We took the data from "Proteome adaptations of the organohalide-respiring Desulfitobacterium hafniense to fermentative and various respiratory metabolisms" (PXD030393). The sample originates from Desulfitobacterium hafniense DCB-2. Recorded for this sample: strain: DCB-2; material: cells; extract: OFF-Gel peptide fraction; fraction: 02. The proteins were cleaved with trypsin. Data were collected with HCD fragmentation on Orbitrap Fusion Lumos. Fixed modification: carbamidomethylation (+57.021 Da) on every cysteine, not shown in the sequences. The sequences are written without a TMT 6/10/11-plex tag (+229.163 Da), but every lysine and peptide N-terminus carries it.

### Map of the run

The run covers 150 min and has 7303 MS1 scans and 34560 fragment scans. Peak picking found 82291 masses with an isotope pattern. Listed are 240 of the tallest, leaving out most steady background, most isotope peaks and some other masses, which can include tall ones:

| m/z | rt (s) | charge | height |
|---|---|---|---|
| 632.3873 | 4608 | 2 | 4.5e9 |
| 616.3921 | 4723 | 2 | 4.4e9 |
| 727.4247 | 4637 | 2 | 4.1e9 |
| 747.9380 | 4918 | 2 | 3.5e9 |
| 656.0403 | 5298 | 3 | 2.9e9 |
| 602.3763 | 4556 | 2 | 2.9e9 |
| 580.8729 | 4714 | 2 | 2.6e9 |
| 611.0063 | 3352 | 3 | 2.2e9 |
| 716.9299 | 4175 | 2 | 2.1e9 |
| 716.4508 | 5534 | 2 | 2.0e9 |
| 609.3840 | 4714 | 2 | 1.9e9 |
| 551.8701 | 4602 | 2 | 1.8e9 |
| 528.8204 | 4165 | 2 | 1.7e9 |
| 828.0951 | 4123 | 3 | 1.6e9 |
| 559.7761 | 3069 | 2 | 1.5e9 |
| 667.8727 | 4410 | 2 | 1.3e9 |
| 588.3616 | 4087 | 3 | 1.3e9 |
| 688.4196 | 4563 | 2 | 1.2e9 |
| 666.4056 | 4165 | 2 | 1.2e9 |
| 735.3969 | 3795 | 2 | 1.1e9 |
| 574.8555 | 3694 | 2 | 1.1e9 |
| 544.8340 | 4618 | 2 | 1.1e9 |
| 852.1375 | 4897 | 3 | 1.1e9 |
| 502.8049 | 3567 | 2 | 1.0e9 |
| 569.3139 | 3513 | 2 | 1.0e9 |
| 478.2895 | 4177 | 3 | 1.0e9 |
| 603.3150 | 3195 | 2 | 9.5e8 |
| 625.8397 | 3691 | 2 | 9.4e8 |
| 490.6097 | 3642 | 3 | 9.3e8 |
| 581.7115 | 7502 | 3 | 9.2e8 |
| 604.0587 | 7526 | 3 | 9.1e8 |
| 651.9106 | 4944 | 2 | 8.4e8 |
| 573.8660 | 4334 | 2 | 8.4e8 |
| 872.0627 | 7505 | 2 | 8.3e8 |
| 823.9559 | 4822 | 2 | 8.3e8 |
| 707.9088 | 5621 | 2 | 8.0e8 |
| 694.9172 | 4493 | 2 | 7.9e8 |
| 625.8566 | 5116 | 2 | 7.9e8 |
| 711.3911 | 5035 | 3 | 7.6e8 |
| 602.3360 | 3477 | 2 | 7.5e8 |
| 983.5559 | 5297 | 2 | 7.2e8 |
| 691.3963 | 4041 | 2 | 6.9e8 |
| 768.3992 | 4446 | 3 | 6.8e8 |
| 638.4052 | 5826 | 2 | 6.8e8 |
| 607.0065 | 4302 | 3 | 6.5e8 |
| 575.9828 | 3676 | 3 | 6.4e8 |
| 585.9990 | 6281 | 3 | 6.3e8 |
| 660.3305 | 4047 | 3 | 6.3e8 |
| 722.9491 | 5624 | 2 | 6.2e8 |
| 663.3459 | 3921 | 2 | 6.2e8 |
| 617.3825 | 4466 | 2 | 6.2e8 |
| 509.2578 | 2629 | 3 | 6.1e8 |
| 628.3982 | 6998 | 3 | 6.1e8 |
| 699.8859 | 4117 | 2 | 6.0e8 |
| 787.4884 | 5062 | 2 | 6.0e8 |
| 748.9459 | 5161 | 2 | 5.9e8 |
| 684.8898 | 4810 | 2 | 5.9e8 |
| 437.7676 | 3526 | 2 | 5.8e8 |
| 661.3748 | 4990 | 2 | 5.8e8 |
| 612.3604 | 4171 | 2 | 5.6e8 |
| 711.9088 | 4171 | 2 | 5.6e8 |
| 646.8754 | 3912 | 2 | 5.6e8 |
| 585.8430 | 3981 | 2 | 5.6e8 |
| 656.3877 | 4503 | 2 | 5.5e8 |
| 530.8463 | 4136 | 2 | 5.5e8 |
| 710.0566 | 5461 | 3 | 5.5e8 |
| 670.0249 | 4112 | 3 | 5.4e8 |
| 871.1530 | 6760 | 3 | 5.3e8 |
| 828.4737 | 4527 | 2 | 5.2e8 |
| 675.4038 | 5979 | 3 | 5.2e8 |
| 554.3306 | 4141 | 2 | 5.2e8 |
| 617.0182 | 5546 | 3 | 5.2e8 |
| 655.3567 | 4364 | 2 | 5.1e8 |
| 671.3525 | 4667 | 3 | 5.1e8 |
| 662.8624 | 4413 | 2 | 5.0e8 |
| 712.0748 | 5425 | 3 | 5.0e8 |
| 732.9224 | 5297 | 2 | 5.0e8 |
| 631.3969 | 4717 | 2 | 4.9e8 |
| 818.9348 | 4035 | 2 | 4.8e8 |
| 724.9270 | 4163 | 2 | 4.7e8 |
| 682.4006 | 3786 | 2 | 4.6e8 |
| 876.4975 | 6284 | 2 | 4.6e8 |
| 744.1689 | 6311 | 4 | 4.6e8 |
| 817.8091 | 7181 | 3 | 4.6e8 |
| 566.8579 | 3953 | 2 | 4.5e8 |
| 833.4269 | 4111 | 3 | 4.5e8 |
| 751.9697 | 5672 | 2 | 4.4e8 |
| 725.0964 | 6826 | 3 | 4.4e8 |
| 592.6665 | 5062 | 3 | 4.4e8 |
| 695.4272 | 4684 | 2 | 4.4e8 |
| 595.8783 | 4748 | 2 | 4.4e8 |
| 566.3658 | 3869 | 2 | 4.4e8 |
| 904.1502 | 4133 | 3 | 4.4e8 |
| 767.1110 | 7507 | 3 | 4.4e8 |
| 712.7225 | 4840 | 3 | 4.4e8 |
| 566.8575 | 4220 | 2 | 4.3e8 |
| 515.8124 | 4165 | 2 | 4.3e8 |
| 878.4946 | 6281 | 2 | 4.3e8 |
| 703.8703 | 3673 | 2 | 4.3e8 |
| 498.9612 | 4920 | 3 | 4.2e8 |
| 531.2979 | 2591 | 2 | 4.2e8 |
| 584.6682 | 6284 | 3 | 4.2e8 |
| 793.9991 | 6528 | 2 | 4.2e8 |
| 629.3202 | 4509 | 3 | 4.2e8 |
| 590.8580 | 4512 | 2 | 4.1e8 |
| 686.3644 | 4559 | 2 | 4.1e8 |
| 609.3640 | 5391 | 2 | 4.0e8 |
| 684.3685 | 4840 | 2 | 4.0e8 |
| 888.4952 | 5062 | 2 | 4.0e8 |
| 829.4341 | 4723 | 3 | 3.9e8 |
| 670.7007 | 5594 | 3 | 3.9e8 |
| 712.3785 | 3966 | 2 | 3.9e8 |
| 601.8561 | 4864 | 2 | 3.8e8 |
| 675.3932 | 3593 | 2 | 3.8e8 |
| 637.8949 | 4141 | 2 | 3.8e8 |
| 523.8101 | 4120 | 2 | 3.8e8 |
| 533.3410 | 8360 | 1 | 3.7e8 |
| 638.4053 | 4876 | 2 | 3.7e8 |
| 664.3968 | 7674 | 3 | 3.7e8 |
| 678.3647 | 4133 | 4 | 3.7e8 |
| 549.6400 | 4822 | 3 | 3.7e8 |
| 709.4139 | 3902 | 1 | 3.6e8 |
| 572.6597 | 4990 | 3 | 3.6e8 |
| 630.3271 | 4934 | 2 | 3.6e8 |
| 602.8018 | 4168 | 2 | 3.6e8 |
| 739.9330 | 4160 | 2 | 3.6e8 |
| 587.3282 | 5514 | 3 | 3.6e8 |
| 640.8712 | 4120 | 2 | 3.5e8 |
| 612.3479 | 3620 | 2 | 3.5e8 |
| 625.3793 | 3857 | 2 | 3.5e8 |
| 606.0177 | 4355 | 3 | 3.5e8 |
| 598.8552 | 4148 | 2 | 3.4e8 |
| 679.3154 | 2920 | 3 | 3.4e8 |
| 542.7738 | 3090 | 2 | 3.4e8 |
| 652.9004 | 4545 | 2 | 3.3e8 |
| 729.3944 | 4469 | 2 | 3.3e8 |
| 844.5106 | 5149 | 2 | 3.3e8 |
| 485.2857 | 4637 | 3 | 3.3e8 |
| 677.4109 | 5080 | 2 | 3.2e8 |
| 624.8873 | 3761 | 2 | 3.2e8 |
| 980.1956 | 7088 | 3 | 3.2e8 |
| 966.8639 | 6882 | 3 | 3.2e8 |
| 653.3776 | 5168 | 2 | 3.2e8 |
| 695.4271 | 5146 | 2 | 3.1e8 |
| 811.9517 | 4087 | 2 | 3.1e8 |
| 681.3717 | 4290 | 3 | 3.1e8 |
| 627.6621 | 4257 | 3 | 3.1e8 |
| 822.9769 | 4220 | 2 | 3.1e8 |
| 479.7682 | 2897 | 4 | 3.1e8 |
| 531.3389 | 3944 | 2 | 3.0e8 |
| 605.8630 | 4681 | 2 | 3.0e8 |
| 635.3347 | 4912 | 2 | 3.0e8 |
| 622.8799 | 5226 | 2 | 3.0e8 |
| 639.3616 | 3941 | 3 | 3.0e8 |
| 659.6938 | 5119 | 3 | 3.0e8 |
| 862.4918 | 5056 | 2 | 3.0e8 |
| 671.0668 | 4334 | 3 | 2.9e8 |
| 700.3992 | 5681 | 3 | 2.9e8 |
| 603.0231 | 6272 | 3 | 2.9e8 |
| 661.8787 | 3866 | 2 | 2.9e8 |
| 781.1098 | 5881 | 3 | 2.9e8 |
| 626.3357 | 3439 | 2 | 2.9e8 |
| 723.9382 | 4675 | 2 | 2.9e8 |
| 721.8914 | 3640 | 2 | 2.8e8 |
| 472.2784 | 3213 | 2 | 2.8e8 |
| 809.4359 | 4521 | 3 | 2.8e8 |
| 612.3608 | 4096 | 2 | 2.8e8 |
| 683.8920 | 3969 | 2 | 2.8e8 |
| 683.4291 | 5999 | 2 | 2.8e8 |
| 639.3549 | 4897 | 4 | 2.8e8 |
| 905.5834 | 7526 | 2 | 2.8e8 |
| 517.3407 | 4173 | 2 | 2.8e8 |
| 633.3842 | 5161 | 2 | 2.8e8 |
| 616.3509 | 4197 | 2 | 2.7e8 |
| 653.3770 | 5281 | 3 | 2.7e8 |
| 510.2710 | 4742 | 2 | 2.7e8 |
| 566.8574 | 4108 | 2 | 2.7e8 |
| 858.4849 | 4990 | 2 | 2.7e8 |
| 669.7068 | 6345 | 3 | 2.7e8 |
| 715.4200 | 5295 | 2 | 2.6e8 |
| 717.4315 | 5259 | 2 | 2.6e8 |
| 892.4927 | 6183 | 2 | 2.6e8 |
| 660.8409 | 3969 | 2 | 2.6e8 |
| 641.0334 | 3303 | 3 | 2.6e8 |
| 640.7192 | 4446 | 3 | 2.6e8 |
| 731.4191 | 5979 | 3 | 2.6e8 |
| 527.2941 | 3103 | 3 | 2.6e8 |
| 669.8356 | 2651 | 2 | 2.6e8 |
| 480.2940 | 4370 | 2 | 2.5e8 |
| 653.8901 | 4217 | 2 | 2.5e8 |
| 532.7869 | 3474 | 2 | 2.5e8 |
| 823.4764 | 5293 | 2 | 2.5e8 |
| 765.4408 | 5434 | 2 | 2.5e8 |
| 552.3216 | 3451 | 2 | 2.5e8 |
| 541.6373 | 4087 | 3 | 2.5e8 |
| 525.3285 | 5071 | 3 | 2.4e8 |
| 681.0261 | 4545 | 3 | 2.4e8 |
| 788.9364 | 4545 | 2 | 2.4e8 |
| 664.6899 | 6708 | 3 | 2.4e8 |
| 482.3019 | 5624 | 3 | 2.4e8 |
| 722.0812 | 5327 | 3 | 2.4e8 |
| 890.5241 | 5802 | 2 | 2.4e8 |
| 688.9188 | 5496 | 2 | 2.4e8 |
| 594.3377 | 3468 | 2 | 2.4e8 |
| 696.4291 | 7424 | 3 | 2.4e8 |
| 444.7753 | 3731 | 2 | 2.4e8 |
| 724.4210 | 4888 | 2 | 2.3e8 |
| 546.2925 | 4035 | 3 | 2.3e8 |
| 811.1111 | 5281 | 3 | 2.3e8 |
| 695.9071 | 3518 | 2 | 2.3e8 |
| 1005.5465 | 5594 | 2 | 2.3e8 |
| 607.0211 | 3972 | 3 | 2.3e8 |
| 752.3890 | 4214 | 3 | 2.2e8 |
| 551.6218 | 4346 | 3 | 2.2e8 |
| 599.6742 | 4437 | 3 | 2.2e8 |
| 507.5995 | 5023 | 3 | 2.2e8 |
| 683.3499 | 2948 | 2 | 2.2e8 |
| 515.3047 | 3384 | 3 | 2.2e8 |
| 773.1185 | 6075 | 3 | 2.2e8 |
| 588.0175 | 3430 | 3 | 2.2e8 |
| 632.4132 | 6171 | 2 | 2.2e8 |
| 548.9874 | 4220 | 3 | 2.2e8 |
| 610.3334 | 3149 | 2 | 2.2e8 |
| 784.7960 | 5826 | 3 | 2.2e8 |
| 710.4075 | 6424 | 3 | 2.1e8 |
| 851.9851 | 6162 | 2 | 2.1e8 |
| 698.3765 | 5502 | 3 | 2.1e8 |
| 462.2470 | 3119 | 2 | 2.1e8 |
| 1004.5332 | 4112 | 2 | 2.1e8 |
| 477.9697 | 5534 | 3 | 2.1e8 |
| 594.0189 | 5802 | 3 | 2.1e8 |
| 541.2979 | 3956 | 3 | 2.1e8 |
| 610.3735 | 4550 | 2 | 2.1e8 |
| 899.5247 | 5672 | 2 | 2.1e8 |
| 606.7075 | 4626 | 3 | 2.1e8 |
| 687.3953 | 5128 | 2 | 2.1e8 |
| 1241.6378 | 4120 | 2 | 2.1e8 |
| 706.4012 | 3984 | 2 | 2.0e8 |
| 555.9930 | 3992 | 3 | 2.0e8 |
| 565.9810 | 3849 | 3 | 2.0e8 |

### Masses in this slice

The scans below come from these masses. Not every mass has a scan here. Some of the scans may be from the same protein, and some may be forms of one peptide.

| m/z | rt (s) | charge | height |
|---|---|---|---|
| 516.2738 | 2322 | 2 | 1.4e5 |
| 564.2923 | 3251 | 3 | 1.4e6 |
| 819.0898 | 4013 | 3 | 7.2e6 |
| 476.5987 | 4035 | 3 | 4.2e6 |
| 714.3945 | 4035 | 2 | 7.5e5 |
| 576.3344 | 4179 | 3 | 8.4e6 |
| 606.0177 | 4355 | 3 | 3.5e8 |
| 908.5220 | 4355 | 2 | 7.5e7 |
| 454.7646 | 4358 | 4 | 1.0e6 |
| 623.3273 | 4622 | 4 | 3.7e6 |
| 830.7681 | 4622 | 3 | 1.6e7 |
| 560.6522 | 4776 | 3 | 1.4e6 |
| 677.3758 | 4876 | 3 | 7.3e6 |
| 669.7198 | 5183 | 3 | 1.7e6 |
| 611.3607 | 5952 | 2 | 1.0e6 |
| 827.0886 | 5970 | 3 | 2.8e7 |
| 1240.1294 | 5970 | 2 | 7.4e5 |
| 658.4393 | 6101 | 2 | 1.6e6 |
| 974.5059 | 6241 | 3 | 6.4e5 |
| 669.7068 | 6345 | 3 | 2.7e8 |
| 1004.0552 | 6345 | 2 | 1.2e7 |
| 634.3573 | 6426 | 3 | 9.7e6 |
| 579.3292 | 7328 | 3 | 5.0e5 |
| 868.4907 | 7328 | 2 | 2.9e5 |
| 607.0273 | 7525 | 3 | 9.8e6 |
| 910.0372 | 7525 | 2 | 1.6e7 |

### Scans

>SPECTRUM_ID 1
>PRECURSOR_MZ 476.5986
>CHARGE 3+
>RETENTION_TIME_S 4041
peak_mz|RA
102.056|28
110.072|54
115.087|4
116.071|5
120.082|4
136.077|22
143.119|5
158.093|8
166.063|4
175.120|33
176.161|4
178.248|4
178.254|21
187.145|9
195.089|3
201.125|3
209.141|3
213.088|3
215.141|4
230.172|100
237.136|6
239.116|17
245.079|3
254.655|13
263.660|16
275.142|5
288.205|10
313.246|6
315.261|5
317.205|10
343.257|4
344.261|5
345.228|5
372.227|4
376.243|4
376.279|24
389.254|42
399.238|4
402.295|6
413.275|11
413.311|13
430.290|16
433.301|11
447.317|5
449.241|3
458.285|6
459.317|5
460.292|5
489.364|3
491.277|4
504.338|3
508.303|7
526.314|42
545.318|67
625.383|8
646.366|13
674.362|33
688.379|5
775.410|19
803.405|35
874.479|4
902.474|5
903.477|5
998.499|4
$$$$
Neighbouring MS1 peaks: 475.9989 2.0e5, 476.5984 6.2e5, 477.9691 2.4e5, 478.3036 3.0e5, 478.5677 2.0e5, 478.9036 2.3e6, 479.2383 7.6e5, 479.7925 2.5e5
Top hit: SLDEEVHTLR 99%
Source protein: Nucleotidase (Dhaf_0800, B8FWX7)
Peak assignments: whole tag at 230.172 | b3 at 545.318 | H immonium at 110.072 | y3 at 389.254 | y4 at 526.314 | b5 at 803.405 | b4 at 674.362 | y1 at 175.120 | E immonium at 102.056 | a5 at 775.410 | internal HT at 239.116 | y4++ at 263.660 | b2 at 430.290 | y4-H2O++ at 254.655 | a4 at 646.366 | y2 at 288.205 | b1 at 317.205 | internal TL-CO at 187.145 | y5 at 625.383 | y1-NH3 at 158.093 | y4-H2O at 508.303 | a2 at 402.295 | internal VH at 237.136 | b6 M+1 at 903.477 | b6 at 902.474 | y3-NH3 at 372.227 | internal TL at 215.141 | y8 at 998.499 | a6 at 874.479 | internal DE at 245.079 | internal VH-CO at 209.141

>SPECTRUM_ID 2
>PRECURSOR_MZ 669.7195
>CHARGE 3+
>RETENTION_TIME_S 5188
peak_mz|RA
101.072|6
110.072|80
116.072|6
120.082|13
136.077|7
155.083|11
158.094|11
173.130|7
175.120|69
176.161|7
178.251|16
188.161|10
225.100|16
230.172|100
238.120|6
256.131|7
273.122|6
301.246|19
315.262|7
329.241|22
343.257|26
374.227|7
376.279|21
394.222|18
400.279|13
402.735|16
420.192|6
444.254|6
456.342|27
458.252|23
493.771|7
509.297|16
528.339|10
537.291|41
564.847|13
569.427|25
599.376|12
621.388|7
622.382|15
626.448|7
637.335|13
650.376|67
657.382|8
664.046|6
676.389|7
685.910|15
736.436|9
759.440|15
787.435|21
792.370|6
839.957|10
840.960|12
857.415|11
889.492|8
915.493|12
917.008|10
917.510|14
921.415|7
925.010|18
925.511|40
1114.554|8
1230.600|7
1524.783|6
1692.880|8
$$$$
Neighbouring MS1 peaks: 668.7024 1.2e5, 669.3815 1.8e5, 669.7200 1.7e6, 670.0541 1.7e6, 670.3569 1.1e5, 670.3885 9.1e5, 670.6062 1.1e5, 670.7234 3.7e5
Top hit: VAQENKLETVFDR 99%
Source protein: Carbon monoxide dehydrogenase (Dhaf_2798, B8FXA3)
Peak assignments: whole tag at 230.172 | y1 at 175.120 | b1 at 329.241 | a1 at 301.246 | b8++ at 685.910 | b6++ at 564.847 | b2 at 400.279 | F immonium at 120.082 | y5 at 637.335 | y1-NH3 at 158.094 | y12++ at 839.957 | b3 at 528.339 | b9++ at 736.436 | b4 at 657.382 | b7++ at 621.388 | parent-NH3+++ at 664.046 | y3-NH3 at 420.192 | y2-NH3 at 273.122 | Q immonium at 101.072

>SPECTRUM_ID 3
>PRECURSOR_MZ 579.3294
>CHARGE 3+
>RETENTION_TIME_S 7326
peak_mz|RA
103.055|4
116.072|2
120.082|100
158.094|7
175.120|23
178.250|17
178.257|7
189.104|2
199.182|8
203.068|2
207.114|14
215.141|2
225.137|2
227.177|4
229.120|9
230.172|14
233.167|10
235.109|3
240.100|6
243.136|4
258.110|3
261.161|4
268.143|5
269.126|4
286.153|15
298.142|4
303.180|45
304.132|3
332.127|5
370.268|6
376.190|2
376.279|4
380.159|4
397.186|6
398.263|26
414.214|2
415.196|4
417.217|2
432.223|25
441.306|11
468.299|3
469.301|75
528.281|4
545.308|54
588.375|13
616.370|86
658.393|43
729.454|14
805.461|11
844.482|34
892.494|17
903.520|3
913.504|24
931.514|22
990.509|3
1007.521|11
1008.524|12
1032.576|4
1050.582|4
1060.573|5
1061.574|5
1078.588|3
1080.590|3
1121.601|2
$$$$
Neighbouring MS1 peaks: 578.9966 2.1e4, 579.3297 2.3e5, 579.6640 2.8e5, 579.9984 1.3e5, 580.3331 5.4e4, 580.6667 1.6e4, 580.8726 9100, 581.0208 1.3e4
Top hit: PAAFLDSFLIEQR 99%
Source protein: Carbon monoxide dehydrogenase (Dhaf_2798, B8FXA3)
Peak assignments: F immonium at 120.082 | b4 at 616.370 | b3 at 469.301 | y4 at 545.308 | y2 at 303.180 | y5 at 658.393 | b6 at 844.482 | b2 at 398.263 | y3 at 432.223 | b7-H2O at 913.504 | y1 at 175.120 | b7 at 931.514 | y7 at 892.494 | y2-NH3 at 286.153 | b5 at 729.454 | whole tag at 230.172 | internal SF-CO at 207.114 | a4 at 588.375 | y8 M+1 at 1008.524 | y8 at 1007.521 | y6 at 805.461 | a3 at 441.306 | internal FL-CO at 233.167 | internal LD at 229.120 | internal LI-CO at 199.182 | y1-NH3 at 158.094 | internal EQ-H2O at 240.100 | a2 at 370.268 | b8-H2O M+1 at 1061.574 | b8-H2O at 1060.573 | internal FL at 261.161 | internal IE at 243.136 | y4-NH3 at 528.281 | internal LI at 227.177 | y3-NH3 at 415.196 | b8 at 1078.588 | a7 at 903.520 | internal EQ at 258.110 | internal SF at 235.109 | internal IE-CO at 215.141 | y3-H2O at 414.214 | internal FLD at 376.190 | internal DS at 203.068

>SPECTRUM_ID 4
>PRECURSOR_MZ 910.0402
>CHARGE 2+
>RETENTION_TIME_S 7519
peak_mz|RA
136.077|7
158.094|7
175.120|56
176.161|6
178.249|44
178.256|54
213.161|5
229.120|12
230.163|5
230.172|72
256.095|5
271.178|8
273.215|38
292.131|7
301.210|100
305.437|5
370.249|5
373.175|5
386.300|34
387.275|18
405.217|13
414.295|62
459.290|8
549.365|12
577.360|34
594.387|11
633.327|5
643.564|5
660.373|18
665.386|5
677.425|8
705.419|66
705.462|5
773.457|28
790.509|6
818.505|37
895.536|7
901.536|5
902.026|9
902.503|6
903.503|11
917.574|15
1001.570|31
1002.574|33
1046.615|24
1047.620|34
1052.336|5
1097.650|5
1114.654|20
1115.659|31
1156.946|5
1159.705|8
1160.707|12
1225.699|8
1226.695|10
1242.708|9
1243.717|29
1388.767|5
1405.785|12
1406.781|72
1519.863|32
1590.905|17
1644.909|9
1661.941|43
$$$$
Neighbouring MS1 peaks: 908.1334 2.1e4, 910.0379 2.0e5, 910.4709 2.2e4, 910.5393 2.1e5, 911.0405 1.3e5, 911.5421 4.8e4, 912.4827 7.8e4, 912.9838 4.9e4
Top hit: AIYQIVEIGSEVLR 99%
Source protein: Peptide deformylase (def, B8FS81)
Peak assignments: b1 at 301.210 | whole tag at 230.172 | b4 at 705.419 | b2 at 414.295 | y1 at 175.120 | a1 at 273.215 | b5 at 818.505 | b3 at 577.360 | a2 at 386.300 | y9 M+1 at 1002.574 | y9 at 1001.570 | y7 at 773.457 | b7 at 1046.615 | y10 at 1114.654 | y6 at 660.373 | y3 at 387.275 | b6 at 917.574 | internal IYQ at 405.217 | y12 at 1405.785 | a3 at 549.365 | internal VE at 229.120 | y11-NH3 M+1 at 1226.695 | y11 at 1242.708 | y11-NH3 at 1225.699 | y2-NH3 at 271.178 | b8 at 1159.705 | a4 at 677.425 | y1-NH3 at 158.094 | internal YQ at 292.131 | Y immonium at 136.077 | a5 at 790.509 | y8 at 902.503 | internal IV at 213.161 | internal GSEV at 373.175 | y3-NH3 at 370.249

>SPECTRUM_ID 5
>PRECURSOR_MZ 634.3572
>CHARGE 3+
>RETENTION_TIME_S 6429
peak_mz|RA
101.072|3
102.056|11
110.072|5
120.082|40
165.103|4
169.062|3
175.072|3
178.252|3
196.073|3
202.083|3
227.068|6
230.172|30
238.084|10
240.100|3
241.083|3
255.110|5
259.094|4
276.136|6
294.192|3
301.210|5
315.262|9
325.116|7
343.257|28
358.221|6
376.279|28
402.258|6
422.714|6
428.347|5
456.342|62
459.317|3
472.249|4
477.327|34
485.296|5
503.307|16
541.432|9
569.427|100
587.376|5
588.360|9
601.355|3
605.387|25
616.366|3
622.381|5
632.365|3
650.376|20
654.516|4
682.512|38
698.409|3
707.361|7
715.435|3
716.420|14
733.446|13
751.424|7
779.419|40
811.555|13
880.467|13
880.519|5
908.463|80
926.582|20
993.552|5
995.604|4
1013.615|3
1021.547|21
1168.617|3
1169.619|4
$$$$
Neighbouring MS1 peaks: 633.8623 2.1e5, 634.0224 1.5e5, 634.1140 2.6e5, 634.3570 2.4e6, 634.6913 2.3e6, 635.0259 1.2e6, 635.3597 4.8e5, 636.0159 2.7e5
Top hit: ATTFEELFQQTK 99%
Source protein: Putative RNA methylase (Dhaf_3242, B8G1K8)
Peak assignments: b6 at 908.463 | b5 at 779.419 | F immonium at 120.082 | y2 at 477.327 | whole tag at 230.172 | y1 at 376.279 | y3 at 605.387 | b7 at 1021.547 | b4 at 650.376 | b3 at 503.307 | y4-NH3 at 716.420 | a6 at 880.467 | y4 at 733.446 | E immonium at 102.056 | y3-NH3 at 588.360 | a5 at 751.424 | internal FQ at 276.136 | b2 at 402.258 | y4-H2O++ at 358.221 | b3-H2O at 485.296 | y3-H2O at 587.376 | y5 at 880.519 | b1 at 301.210 | a4 at 622.381 | a7 at 993.552 | internal EE at 259.094 | b8 M+1 at 1169.619 | b4-H2O at 632.365 | y4-H2O at 715.435 | internal EE-H2O at 241.083 | y3-H2O++ at 294.192 | b8 at 1168.617 | y2-H2O at 459.317 | Q immonium at 101.072

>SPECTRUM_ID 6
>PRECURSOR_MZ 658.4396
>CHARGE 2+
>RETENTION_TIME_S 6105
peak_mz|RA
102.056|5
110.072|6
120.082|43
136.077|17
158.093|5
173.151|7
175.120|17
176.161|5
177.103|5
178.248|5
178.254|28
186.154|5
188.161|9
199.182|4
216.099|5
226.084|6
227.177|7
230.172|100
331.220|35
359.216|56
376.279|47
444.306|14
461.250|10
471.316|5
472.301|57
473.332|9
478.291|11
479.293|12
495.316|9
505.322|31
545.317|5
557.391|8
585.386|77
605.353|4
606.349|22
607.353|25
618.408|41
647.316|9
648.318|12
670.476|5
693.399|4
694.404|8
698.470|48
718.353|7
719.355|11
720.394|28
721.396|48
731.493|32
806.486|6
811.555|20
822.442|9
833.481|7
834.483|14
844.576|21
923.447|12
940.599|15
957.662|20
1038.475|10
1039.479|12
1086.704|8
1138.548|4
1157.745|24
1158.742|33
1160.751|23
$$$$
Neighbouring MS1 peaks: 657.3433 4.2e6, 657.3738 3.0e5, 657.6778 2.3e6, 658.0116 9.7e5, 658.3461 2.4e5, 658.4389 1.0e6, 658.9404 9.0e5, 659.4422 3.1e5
Top hit: ELLILEK 99%
Source protein: DUF2812 domain-containing protein (Dhaf_2491, B8FUA5)
Peak assignments: whole tag at 230.172 | b3 at 585.386 | b2 at 472.301 | b1 at 359.216 | b4 at 698.470 | y1 at 376.279 | y3 at 618.408 | a1 at 331.220 | y4 at 731.493 | y2 at 505.322 | y5 at 844.576 | b5 at 811.555 | y6 at 957.662 | b6 at 940.599 | a2 at 444.306 | a3 at 557.391 | internal LL at 227.177 | E immonium at 102.056 | a4 at 670.476 | internal LL-CO at 199.182

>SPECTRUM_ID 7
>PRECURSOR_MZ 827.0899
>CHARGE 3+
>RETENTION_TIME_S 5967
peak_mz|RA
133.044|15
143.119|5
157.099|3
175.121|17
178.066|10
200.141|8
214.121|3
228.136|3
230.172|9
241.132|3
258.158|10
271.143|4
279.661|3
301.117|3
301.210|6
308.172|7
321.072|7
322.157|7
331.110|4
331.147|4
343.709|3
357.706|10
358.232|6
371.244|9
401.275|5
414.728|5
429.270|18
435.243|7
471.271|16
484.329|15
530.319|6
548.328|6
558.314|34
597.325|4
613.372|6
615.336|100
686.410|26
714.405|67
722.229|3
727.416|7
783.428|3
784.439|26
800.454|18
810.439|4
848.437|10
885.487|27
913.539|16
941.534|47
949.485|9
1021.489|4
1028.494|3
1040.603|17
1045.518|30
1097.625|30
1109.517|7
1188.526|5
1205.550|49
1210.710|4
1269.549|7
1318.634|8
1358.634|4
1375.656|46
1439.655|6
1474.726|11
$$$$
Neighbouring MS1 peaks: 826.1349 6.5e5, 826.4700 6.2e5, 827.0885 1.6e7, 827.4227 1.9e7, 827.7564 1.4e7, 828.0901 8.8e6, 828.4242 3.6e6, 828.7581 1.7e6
Top hit: AGAEGVNIVGICCTGNELLM(+15.99)R 99%
Source protein: Carbon monoxide dehydrogenase (Dhaf_2798, B8FXA3)
Peak assignments: b5 at 615.336 | b6 at 714.405 | y10-CH4SO at 1205.550 | b8 at 941.534 | y12-CH4SO at 1375.656 | b4 at 558.314 | b10 at 1097.625 | y9-CH4SO at 1045.518 | y8-CH4SO at 885.487 | a6 at 686.410 | y7-CH4SO at 784.439 | b3 at 429.270 | y1 at 175.121 | b9 at 1040.603 | a8 at 913.539 | C(cam) immonium at 133.044 | y4-CH4SO at 484.329 | y13-CH4SO at 1474.726 | y7 at 848.437 | y2-CH4SO at 258.158 | y3-CH4SO at 371.244 | y8 at 949.485 | whole tag at 230.172 | y11-CH4SO at 1318.634 | internal NI-CO at 200.141 | y10 at 1269.549 | y3 at 435.243 | y2 at 322.157 | y9 at 1109.517 | y6-CH4SO at 727.416 | internal CC at 321.072 | b1 at 301.210 | y5-CH4SO at 613.372 | b2 at 358.232 | y4 at 548.328 | y4-H2O at 530.319 | y12 at 1439.655 | a3 at 401.275 | b5-H2O at 597.325 | b7-H2O at 810.439 | internal GVN at 271.143 | b11 at 1210.710 | internal GIC at 331.147 | internal VN at 214.121 | internal GV at 157.099 | internal GNE at 301.117 | internal NI at 228.136

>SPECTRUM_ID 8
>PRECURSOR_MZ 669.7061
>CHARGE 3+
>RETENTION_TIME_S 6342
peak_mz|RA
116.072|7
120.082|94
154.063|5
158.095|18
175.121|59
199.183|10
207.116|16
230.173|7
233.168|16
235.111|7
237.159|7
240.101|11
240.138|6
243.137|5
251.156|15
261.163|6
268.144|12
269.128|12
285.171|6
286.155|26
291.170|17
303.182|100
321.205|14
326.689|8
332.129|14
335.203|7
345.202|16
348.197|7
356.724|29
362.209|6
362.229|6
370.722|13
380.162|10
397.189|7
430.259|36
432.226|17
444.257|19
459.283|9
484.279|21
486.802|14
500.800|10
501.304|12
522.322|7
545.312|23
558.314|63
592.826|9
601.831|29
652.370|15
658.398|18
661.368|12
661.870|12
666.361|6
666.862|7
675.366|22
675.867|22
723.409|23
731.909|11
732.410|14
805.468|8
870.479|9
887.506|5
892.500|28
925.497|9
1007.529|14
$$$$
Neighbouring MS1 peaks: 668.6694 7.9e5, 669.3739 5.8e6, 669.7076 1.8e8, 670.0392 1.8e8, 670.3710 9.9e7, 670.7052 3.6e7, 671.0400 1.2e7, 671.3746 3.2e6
Relative to scan 3, this peptide measures about 271.13 Da heavier. The peaks in common include that scan's y1, y2, y3, y4, y5, y6, y7 and y8. Moved by the same mass: scan 3's b4 to 887.506 (b6 here).
Top hit: DRPAAFLDSFLIEQR 99%
Source protein: Carbon monoxide dehydrogenase (Dhaf_2798, B8FXA3)
Peak assignments: y2 at 303.182 | F immonium at 120.082 | b8++ at 558.314 | y1 at 175.121 | b9++ at 601.831 | y7 at 892.500 | y2-NH3 at 286.155 | y4 at 545.312 | b5-NH3 at 723.409 | b10++ M+1 at 675.867 | b10++ at 675.366 | b2-NH3 at 484.279 | b6++ at 444.257 | y1-NH3 at 158.095 | y5 at 658.398 | y3 at 432.226 | b3-NH3++ at 291.170 | internal FL-CO at 233.168 | b1 at 345.202 | internal SF-CO at 207.116 | b4-NH3 at 652.370 | b2++ at 251.156 | b11++ M+1 at 732.410 | y8 at 1007.529 | b5++ at 370.722 | b2 at 501.304 | b11++ at 731.909 | b7++ at 500.800 | b9-H2O++ at 592.826 | b6-NH3 at 870.479 | y6 at 805.468 | b4-NH3++ at 326.689 | internal SFL at 348.197 | internal SF at 235.111 | b4++ at 335.203 | whole tag at 230.173 | b10-H2O++ M+1 at 666.862 | internal PAA at 240.138 | b5-NH3++ at 362.209 | internal FL at 261.163 | y2-H2O at 285.171 | b10-H2O++ at 666.361 | internal IE at 243.137 | b6 at 887.506

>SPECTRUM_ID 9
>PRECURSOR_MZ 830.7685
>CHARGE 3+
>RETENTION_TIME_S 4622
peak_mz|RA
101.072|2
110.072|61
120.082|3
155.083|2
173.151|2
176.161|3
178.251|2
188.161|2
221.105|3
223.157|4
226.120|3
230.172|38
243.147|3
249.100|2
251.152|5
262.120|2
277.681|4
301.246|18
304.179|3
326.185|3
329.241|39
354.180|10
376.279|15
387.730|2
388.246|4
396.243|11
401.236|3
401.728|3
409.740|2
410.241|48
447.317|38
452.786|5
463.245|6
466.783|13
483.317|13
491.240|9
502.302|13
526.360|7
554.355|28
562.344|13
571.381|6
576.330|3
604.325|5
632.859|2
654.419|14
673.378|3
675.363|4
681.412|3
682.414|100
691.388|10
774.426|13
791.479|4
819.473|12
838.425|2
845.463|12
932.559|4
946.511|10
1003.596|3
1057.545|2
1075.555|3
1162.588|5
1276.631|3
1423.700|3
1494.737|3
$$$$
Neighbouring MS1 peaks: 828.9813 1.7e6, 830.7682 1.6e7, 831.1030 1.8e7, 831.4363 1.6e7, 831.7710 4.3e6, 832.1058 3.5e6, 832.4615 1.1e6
Top hit: VPGAQHLAFNSETAM(+15.99)EDAK 99%
Source protein: Carbon monoxide dehydrogenase (Dhaf_2798, B8FXA3)
Peak assignments: b5 at 682.414 | H immonium at 110.072 | b6++ at 410.241 | b1 at 329.241 | y2 at 447.317 | whole tag at 230.172 | b4 at 554.355 | a1 at 301.246 | y1 at 376.279 | a5 at 654.419 | b3 at 483.317 | y3 at 562.344 | y5-CH4SO at 774.426 | b8++ at 502.302 | b7++ at 466.783 | b6 at 819.473 | y6-CH4SO at 845.463 | internal PGAQ at 354.180 | y7-CH4SO at 946.511 | y4 at 691.388 | internal PGAQH at 491.240 | a4 at 526.360 | internal HL at 251.152 | internal PGAQHL at 604.325 | y9-CH4SO at 1162.588 | internal HL-CO at 223.157 | a6 at 791.479 | b7 at 932.559 | y10-CH4SO at 1276.631 | F immonium at 120.082 | y4-H2O at 673.378 | y8-CH4SO at 1075.555 | internal PGA at 226.120 | y11-CH4SO at 1423.700 | y12-CH4SO at 1494.737 | b6-H2O++ at 401.236 | b8 at 1003.596 | b6-NH3++ at 401.728 | internal FN at 262.120 | internal PG at 155.083 | y5 at 838.425 | b10++ at 632.859 | Q immonium at 101.072

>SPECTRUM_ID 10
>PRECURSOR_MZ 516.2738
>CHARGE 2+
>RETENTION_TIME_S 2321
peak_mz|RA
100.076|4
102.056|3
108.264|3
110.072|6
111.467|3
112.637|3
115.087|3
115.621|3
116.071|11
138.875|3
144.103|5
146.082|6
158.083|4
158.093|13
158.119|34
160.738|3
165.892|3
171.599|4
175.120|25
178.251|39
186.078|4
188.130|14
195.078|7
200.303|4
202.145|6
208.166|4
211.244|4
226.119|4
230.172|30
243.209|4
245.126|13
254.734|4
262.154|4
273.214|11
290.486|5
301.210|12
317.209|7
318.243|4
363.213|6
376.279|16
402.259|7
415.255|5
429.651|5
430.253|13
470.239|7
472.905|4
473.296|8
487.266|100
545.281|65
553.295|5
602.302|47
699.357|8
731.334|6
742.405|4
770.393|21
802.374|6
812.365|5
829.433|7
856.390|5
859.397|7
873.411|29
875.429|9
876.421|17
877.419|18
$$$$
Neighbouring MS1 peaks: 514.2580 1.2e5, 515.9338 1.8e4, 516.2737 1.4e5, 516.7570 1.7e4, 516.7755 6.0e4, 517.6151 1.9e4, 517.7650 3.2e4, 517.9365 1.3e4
Top hit: AEDGPASR 99%
Source protein: Carbon monoxide dehydrogenase (Dhaf_2798, B8FXA3)
Peak assignments: y5 at 487.266 | b3 at 545.281 | b4 at 602.302 | whole tag at 230.172 | y1 at 175.120 | b6 at 770.393 | b2 at 430.253 | y2-NH3 at 245.126 | y1-NH3 at 158.093 | b1 at 301.210 | a1 at 273.214 | b5 at 699.357 | a2 at 402.259 | y5-NH3 at 470.239 | y7 at 731.334 | y2 at 262.154 | internal GPA at 226.119 | E immonium at 102.056

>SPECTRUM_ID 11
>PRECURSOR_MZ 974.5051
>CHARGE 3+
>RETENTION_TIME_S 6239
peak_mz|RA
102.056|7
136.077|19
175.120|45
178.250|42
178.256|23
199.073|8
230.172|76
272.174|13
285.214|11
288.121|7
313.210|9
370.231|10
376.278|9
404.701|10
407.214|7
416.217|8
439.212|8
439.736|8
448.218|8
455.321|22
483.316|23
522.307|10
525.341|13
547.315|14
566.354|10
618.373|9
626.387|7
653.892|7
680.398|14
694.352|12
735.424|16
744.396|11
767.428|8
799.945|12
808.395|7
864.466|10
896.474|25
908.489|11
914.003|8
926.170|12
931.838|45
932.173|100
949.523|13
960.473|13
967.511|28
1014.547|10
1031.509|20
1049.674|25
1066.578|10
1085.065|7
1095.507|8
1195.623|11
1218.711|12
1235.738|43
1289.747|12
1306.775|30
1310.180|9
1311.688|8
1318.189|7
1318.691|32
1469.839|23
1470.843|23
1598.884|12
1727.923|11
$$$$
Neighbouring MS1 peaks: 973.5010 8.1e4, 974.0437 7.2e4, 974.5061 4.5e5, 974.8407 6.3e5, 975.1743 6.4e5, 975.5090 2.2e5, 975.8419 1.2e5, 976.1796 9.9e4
Top hit: M(+15.99)GLM(+15.99)NSEAVEEYAGEGLKSFIR 99%
Source protein: Carbon monoxide dehydrogenase (Dhaf_2798, B8FXA3)
Peak assignments: whole tag at 230.172 | y1 at 175.120 | y9 at 1235.738 | y10 at 1306.775 | y7 at 1049.674 | y11 M+1 at 1470.843 | b3-CH4SO at 483.316 | y11 at 1469.839 | b8-CH4SO at 1031.509 | Y immonium at 136.077 | y11++ at 735.424 | b3 at 547.315 | b7-CH4SO at 960.473 | y7++ at 525.341 | y15++ at 949.523 | y12++ at 799.945 | b4 at 694.352 | y12 at 1598.884 | y9-NH3 at 1218.711 | y10-NH3 at 1289.747 | b5-CH4SO at 744.396 | y13 at 1727.923 | y4 at 522.307 | y13++ at 864.466 | b2-CH4SO at 370.231 | y9++ at 618.373 | y14++ at 914.003 | b8 at 1095.507 | b2-H2O at 416.217 | E immonium at 102.056 | y10++ at 653.892 | internal SEA at 288.121 | b5 at 808.395

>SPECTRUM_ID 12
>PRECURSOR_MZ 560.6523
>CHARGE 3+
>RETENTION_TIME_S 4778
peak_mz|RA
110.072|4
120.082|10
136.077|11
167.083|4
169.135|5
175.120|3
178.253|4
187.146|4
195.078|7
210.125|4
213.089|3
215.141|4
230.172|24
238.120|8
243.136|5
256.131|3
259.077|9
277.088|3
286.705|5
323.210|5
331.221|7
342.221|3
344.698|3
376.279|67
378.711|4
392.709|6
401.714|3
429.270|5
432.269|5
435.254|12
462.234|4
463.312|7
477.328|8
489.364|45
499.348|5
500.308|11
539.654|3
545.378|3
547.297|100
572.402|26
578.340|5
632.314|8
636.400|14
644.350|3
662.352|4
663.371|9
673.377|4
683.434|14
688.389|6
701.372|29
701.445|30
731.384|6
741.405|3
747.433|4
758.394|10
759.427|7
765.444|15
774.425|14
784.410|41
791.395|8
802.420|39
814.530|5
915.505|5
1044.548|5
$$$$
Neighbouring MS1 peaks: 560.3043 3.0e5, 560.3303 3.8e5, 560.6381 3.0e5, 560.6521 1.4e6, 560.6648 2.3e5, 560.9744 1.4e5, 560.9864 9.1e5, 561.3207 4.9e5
Top hit: TTDPGTIEM(+15.99)LK 99%
Source protein: Carbon monoxide dehydrogenase (Dhaf_2798, B8FXA3)
Peak assignments: b3 at 547.297 | y1 at 376.279 | y2 at 489.364 | b6-H2O at 784.410 | b6 at 802.420 | y4-CH4SO at 701.445 | b5 at 701.372 | y3-CH4SO at 572.402 | whole tag at 230.172 | y4 at 765.444 | y3 at 636.400 | a6 at 774.425 | internal EM(+15.99)-H2O at 259.077 | internal PGT-H2O at 238.120 | b1 at 331.221 | b2 at 432.269 | b7 at 915.505 | y5-CH4SO at 814.530 | b8 at 1044.548 | internal IE at 243.136 | internal TI at 215.141 | internal TI-CO at 187.146 | y4-H2O at 747.433 | a5 at 673.377 | internal EM(+15.99) at 277.088 | internal DP at 213.089 | b4 at 644.350 | internal PGT at 256.131

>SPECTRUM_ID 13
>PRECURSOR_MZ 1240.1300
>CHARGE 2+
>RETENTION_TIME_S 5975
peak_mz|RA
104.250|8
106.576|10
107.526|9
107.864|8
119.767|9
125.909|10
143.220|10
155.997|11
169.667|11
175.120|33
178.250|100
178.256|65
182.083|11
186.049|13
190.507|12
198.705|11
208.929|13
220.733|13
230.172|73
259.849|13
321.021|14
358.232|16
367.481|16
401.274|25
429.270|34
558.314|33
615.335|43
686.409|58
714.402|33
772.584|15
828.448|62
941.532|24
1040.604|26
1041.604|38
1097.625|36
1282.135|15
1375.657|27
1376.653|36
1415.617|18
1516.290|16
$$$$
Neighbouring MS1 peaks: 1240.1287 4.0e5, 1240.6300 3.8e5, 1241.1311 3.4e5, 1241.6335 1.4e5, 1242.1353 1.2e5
The same neutral mass as scan 7, at another charge and at about the same time. Shared peaks include scan 7's b3, b4, b5, b6, b8, b9, b10 and y1.
Top hit: AGAEGVNIVGICCTGNELLM(+15.99)R 99%
Source protein: Carbon monoxide dehydrogenase (Dhaf_2798, B8FXA3)
Peak assignments: whole tag at 230.172 | b7 at 828.448 | a6 at 686.409 | b5 at 615.335 | b10 at 1097.625 | y12-CH4SO M+1 at 1376.653 | b3 at 429.270 | b4 at 558.314 | b6 at 714.402 | y1 at 175.120 | y12-CH4SO at 1375.657 | b9 at 1040.604 | a3 at 401.274 | b8 at 941.532 | b2 at 358.232

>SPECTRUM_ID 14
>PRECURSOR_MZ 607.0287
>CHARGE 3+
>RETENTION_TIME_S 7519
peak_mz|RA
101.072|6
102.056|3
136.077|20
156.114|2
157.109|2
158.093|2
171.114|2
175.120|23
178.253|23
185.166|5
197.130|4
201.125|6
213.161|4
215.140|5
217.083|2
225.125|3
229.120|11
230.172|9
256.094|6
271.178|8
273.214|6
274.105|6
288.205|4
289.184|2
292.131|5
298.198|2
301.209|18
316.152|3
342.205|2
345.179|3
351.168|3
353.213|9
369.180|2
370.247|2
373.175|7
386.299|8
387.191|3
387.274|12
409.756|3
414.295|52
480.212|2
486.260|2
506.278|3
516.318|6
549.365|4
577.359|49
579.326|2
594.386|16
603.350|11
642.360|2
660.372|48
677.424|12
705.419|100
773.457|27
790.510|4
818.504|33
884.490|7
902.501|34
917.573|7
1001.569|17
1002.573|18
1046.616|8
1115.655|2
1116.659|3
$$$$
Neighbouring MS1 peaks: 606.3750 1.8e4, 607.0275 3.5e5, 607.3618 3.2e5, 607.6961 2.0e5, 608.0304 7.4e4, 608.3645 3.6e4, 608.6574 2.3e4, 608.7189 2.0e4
The same neutral mass as scan 4, in a different charge state and at about the same time. Shared peaks include that scan's b6, b7, y1, y3, y6, y7, y8 and y9.
Top hit: AIYQIVEIGSEVLR 99%
Source protein: Peptide deformylase (def, B8FS81)
Peak assignments: b4 at 705.419 | b2 at 414.295 | b3 at 577.359 | y6 at 660.372 | y8 at 902.501 | b5 at 818.504 | y7 at 773.457 | y1 at 175.120 | Y immonium at 136.077 | y9 M+1 at 1002.573 | b1 at 301.209 | y9 at 1001.569 | y3 at 387.274 | a4 at 677.424 | y5 at 603.350 | internal VE at 229.120 | whole tag at 230.172 | b7 at 1046.616 | y2-NH3 at 271.178 | a2 at 386.299 | b6 at 917.573 | internal GSEV at 373.175 | y8-H2O at 884.490 | internal GSE at 274.105 | Q immonium at 101.072 | internal GSE-H2O at 256.094 | y4 at 516.318 | a1 at 273.214 | internal VE-CO at 201.125 | internal YQ at 292.131 | internal IV-CO at 185.166 | a3 at 549.365 | y2 at 288.205 | a5 at 790.510 | internal IV at 213.161 | E immonium at 102.056 | internal EIGS at 387.191 | internal SEV at 316.152 | internal SE at 217.083 | y6-H2O at 642.360 | y1-NH3 at 158.093 | y3-NH3 at 370.247 | internal IG at 171.114 | y1-H2O at 157.109 | internal IVE at 342.205

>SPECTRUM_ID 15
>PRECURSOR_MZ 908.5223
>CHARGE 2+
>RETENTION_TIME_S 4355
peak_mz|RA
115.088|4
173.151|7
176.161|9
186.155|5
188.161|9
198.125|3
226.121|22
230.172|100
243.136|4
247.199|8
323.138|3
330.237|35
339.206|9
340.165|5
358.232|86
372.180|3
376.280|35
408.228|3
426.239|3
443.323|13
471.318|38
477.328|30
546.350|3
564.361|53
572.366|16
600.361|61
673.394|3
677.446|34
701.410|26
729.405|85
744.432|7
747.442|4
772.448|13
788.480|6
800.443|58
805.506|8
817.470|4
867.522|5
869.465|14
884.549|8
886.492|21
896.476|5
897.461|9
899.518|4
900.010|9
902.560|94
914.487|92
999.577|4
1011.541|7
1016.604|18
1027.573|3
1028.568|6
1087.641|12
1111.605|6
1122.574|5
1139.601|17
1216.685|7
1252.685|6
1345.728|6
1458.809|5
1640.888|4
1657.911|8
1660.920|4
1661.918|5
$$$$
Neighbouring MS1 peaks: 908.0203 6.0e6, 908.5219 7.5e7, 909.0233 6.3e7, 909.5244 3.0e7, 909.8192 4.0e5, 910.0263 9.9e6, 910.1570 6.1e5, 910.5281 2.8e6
Top hit: QLEEANPQLSTK 99%
Source protein: Carbon monoxide dehydrogenase (Dhaf_2798, B8FXA3)
Peak assignments: whole tag at 230.172 | y6 at 902.560 | b6 at 914.487 | b1 at 358.232 | b4 at 729.405 | b3 at 600.361 | b5 at 800.443 | y3 at 564.361 | b2 at 471.318 | a1 at 330.237 | y1 at 376.280 | y4 at 677.446 | y2 at 477.328 | a4 at 701.410 | internal PQ at 226.121 | a6 at 886.492 | y7 at 1016.604 | b8 at 1139.601 | a3 at 572.366 | a2 at 443.323 | a5 at 772.448 | y8 at 1087.641 | internal PQL at 339.206 | parent-NH3++ at 900.010 | b6-NH3 at 897.461 | y5 at 805.506 | y6-H2O at 884.549 | y9 at 1216.685 | b7 at 1011.541 | b9 at 1252.685 | y10 at 1345.728 | a8 at 1111.605 | y5-NH3 at 788.480 | b8-NH3 at 1122.574 | y11 at 1458.809 | internal NPQ at 340.165 | b6-H2O at 896.476 | y7-NH3 at 999.577 | parent-H2O++ at 899.518 | internal LE at 243.136 | y3-H2O at 546.350 | internal PQLS at 426.239 | internal PQ-CO at 198.125 | internal LEE at 372.180

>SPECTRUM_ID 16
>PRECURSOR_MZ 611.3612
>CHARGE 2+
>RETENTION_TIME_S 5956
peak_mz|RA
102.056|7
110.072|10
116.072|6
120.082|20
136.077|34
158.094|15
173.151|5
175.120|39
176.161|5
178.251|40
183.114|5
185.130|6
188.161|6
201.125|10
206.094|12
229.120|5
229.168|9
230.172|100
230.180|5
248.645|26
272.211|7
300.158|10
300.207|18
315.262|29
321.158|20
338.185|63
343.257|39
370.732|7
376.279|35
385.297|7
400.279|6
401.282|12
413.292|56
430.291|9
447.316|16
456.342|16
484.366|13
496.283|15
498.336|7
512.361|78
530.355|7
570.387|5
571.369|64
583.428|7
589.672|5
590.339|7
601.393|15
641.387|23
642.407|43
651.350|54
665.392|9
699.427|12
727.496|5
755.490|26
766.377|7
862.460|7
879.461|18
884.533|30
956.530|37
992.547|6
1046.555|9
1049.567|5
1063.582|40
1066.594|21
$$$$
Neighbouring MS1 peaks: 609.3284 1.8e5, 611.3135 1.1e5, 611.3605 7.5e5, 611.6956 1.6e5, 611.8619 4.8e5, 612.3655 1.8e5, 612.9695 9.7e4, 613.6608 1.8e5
Top hit: ILN(+0.98)ALEYR 99%
Source protein: Carbon monoxide dehydrogenase (Dhaf_2798, B8FXA3)
Peak assignments: whole tag at 230.172 | b3 at 571.369 | y2 at 338.185 | y5 at 651.350 | b4 at 642.407 | b1 at 343.257 | y1 at 175.120 | Y immonium at 136.077 | b6 at 884.533 | a1 at 315.262 | b5 at 755.490 | y2-NH3 at 321.158 | y7 at 879.461 | b2 at 456.342 | y1-NH3 at 158.094 | internal LN(+0.98)A at 300.158 | y6 at 766.377 | E immonium at 102.056 | a5 at 727.496

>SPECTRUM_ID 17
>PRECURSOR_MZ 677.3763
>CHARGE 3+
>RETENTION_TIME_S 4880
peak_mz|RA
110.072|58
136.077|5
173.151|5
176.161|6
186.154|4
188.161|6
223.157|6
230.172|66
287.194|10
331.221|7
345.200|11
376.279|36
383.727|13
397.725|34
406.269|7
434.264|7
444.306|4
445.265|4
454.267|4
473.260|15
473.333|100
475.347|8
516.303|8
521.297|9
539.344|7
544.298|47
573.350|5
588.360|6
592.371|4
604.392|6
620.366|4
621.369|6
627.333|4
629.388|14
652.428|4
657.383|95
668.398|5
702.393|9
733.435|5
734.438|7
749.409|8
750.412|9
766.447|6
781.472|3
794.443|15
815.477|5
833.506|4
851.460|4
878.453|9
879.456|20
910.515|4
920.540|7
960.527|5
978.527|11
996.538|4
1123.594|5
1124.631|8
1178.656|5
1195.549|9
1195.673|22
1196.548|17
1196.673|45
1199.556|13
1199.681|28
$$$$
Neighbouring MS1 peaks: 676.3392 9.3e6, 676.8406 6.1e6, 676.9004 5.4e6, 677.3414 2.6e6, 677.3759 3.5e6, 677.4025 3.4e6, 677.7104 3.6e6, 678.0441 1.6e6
Top hit: DQALHIYGSDIDPK 99%
Source protein: Putative RNA methylase (Dhaf_3242, B8G1K8)
Peak assignments: y2 at 473.333 | b4 at 657.383 | whole tag at 230.172 | H immonium at 110.072 | b3 at 544.298 | y1 at 376.279 | b5++ at 397.725 | b2 at 473.260 | b5 at 794.443 | a4 at 629.388 | b1 at 345.200 | a3 at 516.303 | a5 at 766.447 | y3 at 588.360 | y8 at 1123.594 | Y immonium at 136.077 | y7 at 960.527 | a2 at 445.265 | b6++ at 454.267

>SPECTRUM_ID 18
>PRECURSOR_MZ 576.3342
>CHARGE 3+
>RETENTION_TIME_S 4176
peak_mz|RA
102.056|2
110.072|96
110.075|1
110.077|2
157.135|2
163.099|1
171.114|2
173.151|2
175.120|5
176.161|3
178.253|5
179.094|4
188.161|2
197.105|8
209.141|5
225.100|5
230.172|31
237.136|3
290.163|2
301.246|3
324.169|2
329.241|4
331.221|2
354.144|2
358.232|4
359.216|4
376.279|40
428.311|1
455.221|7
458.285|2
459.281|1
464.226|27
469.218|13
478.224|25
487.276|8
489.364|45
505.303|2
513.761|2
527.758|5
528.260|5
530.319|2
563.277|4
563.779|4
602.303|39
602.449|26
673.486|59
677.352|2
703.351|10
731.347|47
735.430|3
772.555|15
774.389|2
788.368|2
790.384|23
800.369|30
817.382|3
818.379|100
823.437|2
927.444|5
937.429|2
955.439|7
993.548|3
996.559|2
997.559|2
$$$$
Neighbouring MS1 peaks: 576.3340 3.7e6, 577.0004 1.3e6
Top hit: Q(+0.98)QDESHVAILK 60% or QQ(+0.98)DESHVAILK 40%
Source protein: Carbon monoxide dehydrogenase (Dhaf_2798, B8FXA3)
Peak assignments under the best match: b5 at 818.379 | H immonium at 110.072 | y4 at 673.486 | b4 at 731.347 | y2 at 489.364 | y1 at 376.279 | b3 at 602.303 | whole tag at 230.172 | b5-H2O at 800.369 | y3 at 602.449 | b6++ at 478.224 | a5 at 790.384 | y5 at 772.555 | b6-H2O++ at 469.218 | a4 at 703.351 | b2 at 487.276 | internal SH-CO at 197.105 | b6 at 955.439 | b7++ M+1 at 528.260 | b7++ at 527.758 | internal SH at 225.100 | a6 at 927.444 | internal HV-CO at 209.141 | b1 at 359.216 | b8++ M+1 at 563.779 | b8++ at 563.277 | internal HV at 237.136 | E immonium at 102.056 | a1 at 331.221 | internal ESH at 354.144 | b6-H2O at 937.429 | internal VA at 171.114 | internal SHV at 324.169 | a2 at 459.281

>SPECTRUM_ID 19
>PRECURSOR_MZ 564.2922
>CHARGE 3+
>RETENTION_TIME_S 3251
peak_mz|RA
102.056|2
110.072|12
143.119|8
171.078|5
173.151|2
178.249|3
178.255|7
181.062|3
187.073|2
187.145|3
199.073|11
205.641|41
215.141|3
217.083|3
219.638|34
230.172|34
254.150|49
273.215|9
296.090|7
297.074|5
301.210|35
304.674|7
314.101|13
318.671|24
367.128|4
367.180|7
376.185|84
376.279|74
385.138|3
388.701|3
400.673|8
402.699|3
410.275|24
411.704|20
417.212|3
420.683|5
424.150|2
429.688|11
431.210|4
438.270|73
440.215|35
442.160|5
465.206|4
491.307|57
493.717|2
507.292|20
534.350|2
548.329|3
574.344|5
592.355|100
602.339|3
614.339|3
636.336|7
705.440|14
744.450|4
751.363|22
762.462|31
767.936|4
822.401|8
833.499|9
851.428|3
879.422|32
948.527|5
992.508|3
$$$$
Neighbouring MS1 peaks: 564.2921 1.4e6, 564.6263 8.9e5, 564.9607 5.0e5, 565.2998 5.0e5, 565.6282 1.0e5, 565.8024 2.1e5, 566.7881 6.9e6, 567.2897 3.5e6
Top hit: no reliable match

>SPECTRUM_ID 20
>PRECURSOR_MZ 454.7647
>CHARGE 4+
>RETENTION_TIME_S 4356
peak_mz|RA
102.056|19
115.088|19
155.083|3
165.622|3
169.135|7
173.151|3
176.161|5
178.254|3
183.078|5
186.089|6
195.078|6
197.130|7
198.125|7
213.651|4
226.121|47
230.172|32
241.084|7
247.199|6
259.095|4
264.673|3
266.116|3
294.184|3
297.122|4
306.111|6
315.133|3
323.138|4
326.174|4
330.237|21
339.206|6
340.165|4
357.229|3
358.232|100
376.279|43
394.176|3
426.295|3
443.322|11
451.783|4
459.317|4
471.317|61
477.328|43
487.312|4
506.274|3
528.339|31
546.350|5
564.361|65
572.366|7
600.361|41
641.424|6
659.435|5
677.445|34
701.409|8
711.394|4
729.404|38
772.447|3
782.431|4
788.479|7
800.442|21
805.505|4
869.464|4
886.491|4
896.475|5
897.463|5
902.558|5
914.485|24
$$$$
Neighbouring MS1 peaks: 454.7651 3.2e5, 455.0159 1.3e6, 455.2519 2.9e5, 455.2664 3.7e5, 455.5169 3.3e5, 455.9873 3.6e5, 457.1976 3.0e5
Same neutral mass as scan 15, in a different charge state and at about the same time. The peaks in common include that scan's b5, b6, y1, y2, y3, y4, y5 and y6.
Top hit: QLEEANPQLSTK 99%
Source protein: Carbon monoxide dehydrogenase (Dhaf_2798, B8FXA3)
Peak assignments: b1 at 358.232 | y3 at 564.361 | b2 at 471.317 | internal PQ at 226.121 | y2 at 477.328 | y1 at 376.279 | b3 at 600.361 | b4 at 729.404 | y4 at 677.445 | whole tag at 230.172 | b6 at 914.485 | b5 at 800.442 | a1 at 330.237 | E immonium at 102.056 | a2 at 443.322 | a4 at 701.409 | internal PQ-CO at 198.125 | internal EE-H2O at 241.084 | y5-NH3 at 788.479 | a3 at 572.366 | internal PQL at 339.206 | internal AN at 186.089 | y3-H2O at 546.350 | b6-NH3 at 897.463 | y6 at 902.558 | b6-H2O at 896.475 | y4-H2O at 659.435 | y2-H2O at 459.317 | internal EAN-H2O at 297.122 | y6++ at 451.783 | internal NPQ at 340.165 | y5 at 805.505 | a6 at 886.491 | b5-H2O at 782.431 | b4-H2O at 711.394 | internal EE at 259.095 | a5 at 772.447 | internal EAN at 315.133

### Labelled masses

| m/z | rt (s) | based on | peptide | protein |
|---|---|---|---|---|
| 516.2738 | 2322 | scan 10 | AEDGPASR | Carbon monoxide dehydrogenase (B8FXA3) |
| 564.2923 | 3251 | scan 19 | unassigned | - |
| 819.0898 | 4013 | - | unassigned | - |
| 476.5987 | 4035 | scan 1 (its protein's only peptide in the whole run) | SLDEEVHTLR | Nucleotidase (B8FWX7) (rests on one peptide) |
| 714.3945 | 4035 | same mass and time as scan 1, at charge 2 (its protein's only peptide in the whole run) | SLDEEVHTLR | Nucleotidase (B8FWX7) (rests on one peptide) |
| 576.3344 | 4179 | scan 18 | Q(+0.98)QDESHVAILK (site uncertain) | Carbon monoxide dehydrogenase (B8FXA3) |
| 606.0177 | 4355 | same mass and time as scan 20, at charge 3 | QLEEANPQLSTK | Carbon monoxide dehydrogenase (B8FXA3) |
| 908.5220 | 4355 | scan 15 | QLEEANPQLSTK | Carbon monoxide dehydrogenase (B8FXA3) |
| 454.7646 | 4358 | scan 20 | QLEEANPQLSTK | Carbon monoxide dehydrogenase (B8FXA3) |
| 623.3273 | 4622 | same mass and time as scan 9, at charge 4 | VPGAQHLAFNSETAM(+15.99)EDAK | Carbon monoxide dehydrogenase (B8FXA3) |
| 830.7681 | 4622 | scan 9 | VPGAQHLAFNSETAM(+15.99)EDAK | Carbon monoxide dehydrogenase (B8FXA3) |
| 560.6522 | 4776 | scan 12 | TTDPGTIEM(+15.99)LK | Carbon monoxide dehydrogenase (B8FXA3) |
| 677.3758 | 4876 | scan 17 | DQALHIYGSDIDPK | Putative RNA methylase (B8G1K8) |
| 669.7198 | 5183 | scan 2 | VAQENKLETVFDR | Carbon monoxide dehydrogenase (B8FXA3) |
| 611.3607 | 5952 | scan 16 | ILN(+0.98)ALEYR | Carbon monoxide dehydrogenase (B8FXA3) |
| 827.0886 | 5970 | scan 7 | AGAEGVNIVGICCTGNELLM(+15.99)R | Carbon monoxide dehydrogenase (B8FXA3) |
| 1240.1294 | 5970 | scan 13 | AGAEGVNIVGICCTGNELLM(+15.99)R | Carbon monoxide dehydrogenase (B8FXA3) |
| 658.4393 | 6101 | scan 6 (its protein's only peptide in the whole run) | ELLILEK | DUF2812 domain-containing protein (B8FUA5) (rests on one peptide) |
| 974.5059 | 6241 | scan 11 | M(+15.99)GLM(+15.99)NSEAVEEYAGEGLKSFIR | Carbon monoxide dehydrogenase (B8FXA3) |
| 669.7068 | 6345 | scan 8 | DRPAAFLDSFLIEQR | Carbon monoxide dehydrogenase (B8FXA3) |
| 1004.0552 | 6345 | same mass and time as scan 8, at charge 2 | DRPAAFLDSFLIEQR | Carbon monoxide dehydrogenase (B8FXA3) |
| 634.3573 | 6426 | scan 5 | ATTFEELFQQTK | Putative RNA methylase (B8G1K8) |
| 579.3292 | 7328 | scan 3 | PAAFLDSFLIEQR | Carbon monoxide dehydrogenase (B8FXA3) |
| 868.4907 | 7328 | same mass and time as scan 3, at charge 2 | PAAFLDSFLIEQR | Carbon monoxide dehydrogenase (B8FXA3) |
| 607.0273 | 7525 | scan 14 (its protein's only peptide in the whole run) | AIYQIVEIGSEVLR | def (rests on one peptide) |
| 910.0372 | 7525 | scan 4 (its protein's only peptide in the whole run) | AIYQIVEIGSEVLR | def (rests on one peptide) |

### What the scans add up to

- Scans 2, 3, 7, 8, 9, 10, 11, 12, 13, 15, 16, 18 and 20: 11 peptides of Carbon monoxide dehydrogenase (Dhaf_2798, B8FXA3). These scans cover residues 28-51, 80-87, 179-193, 304-324, 379-397, 473-483, 505-538 and 643-650 of its 672 residues.
- Scans 5 and 17: 2 peptides of Putative RNA methylase (Dhaf_3242, B8G1K8). These scans cover residues 68-79 and 250-263 of its 382 residues.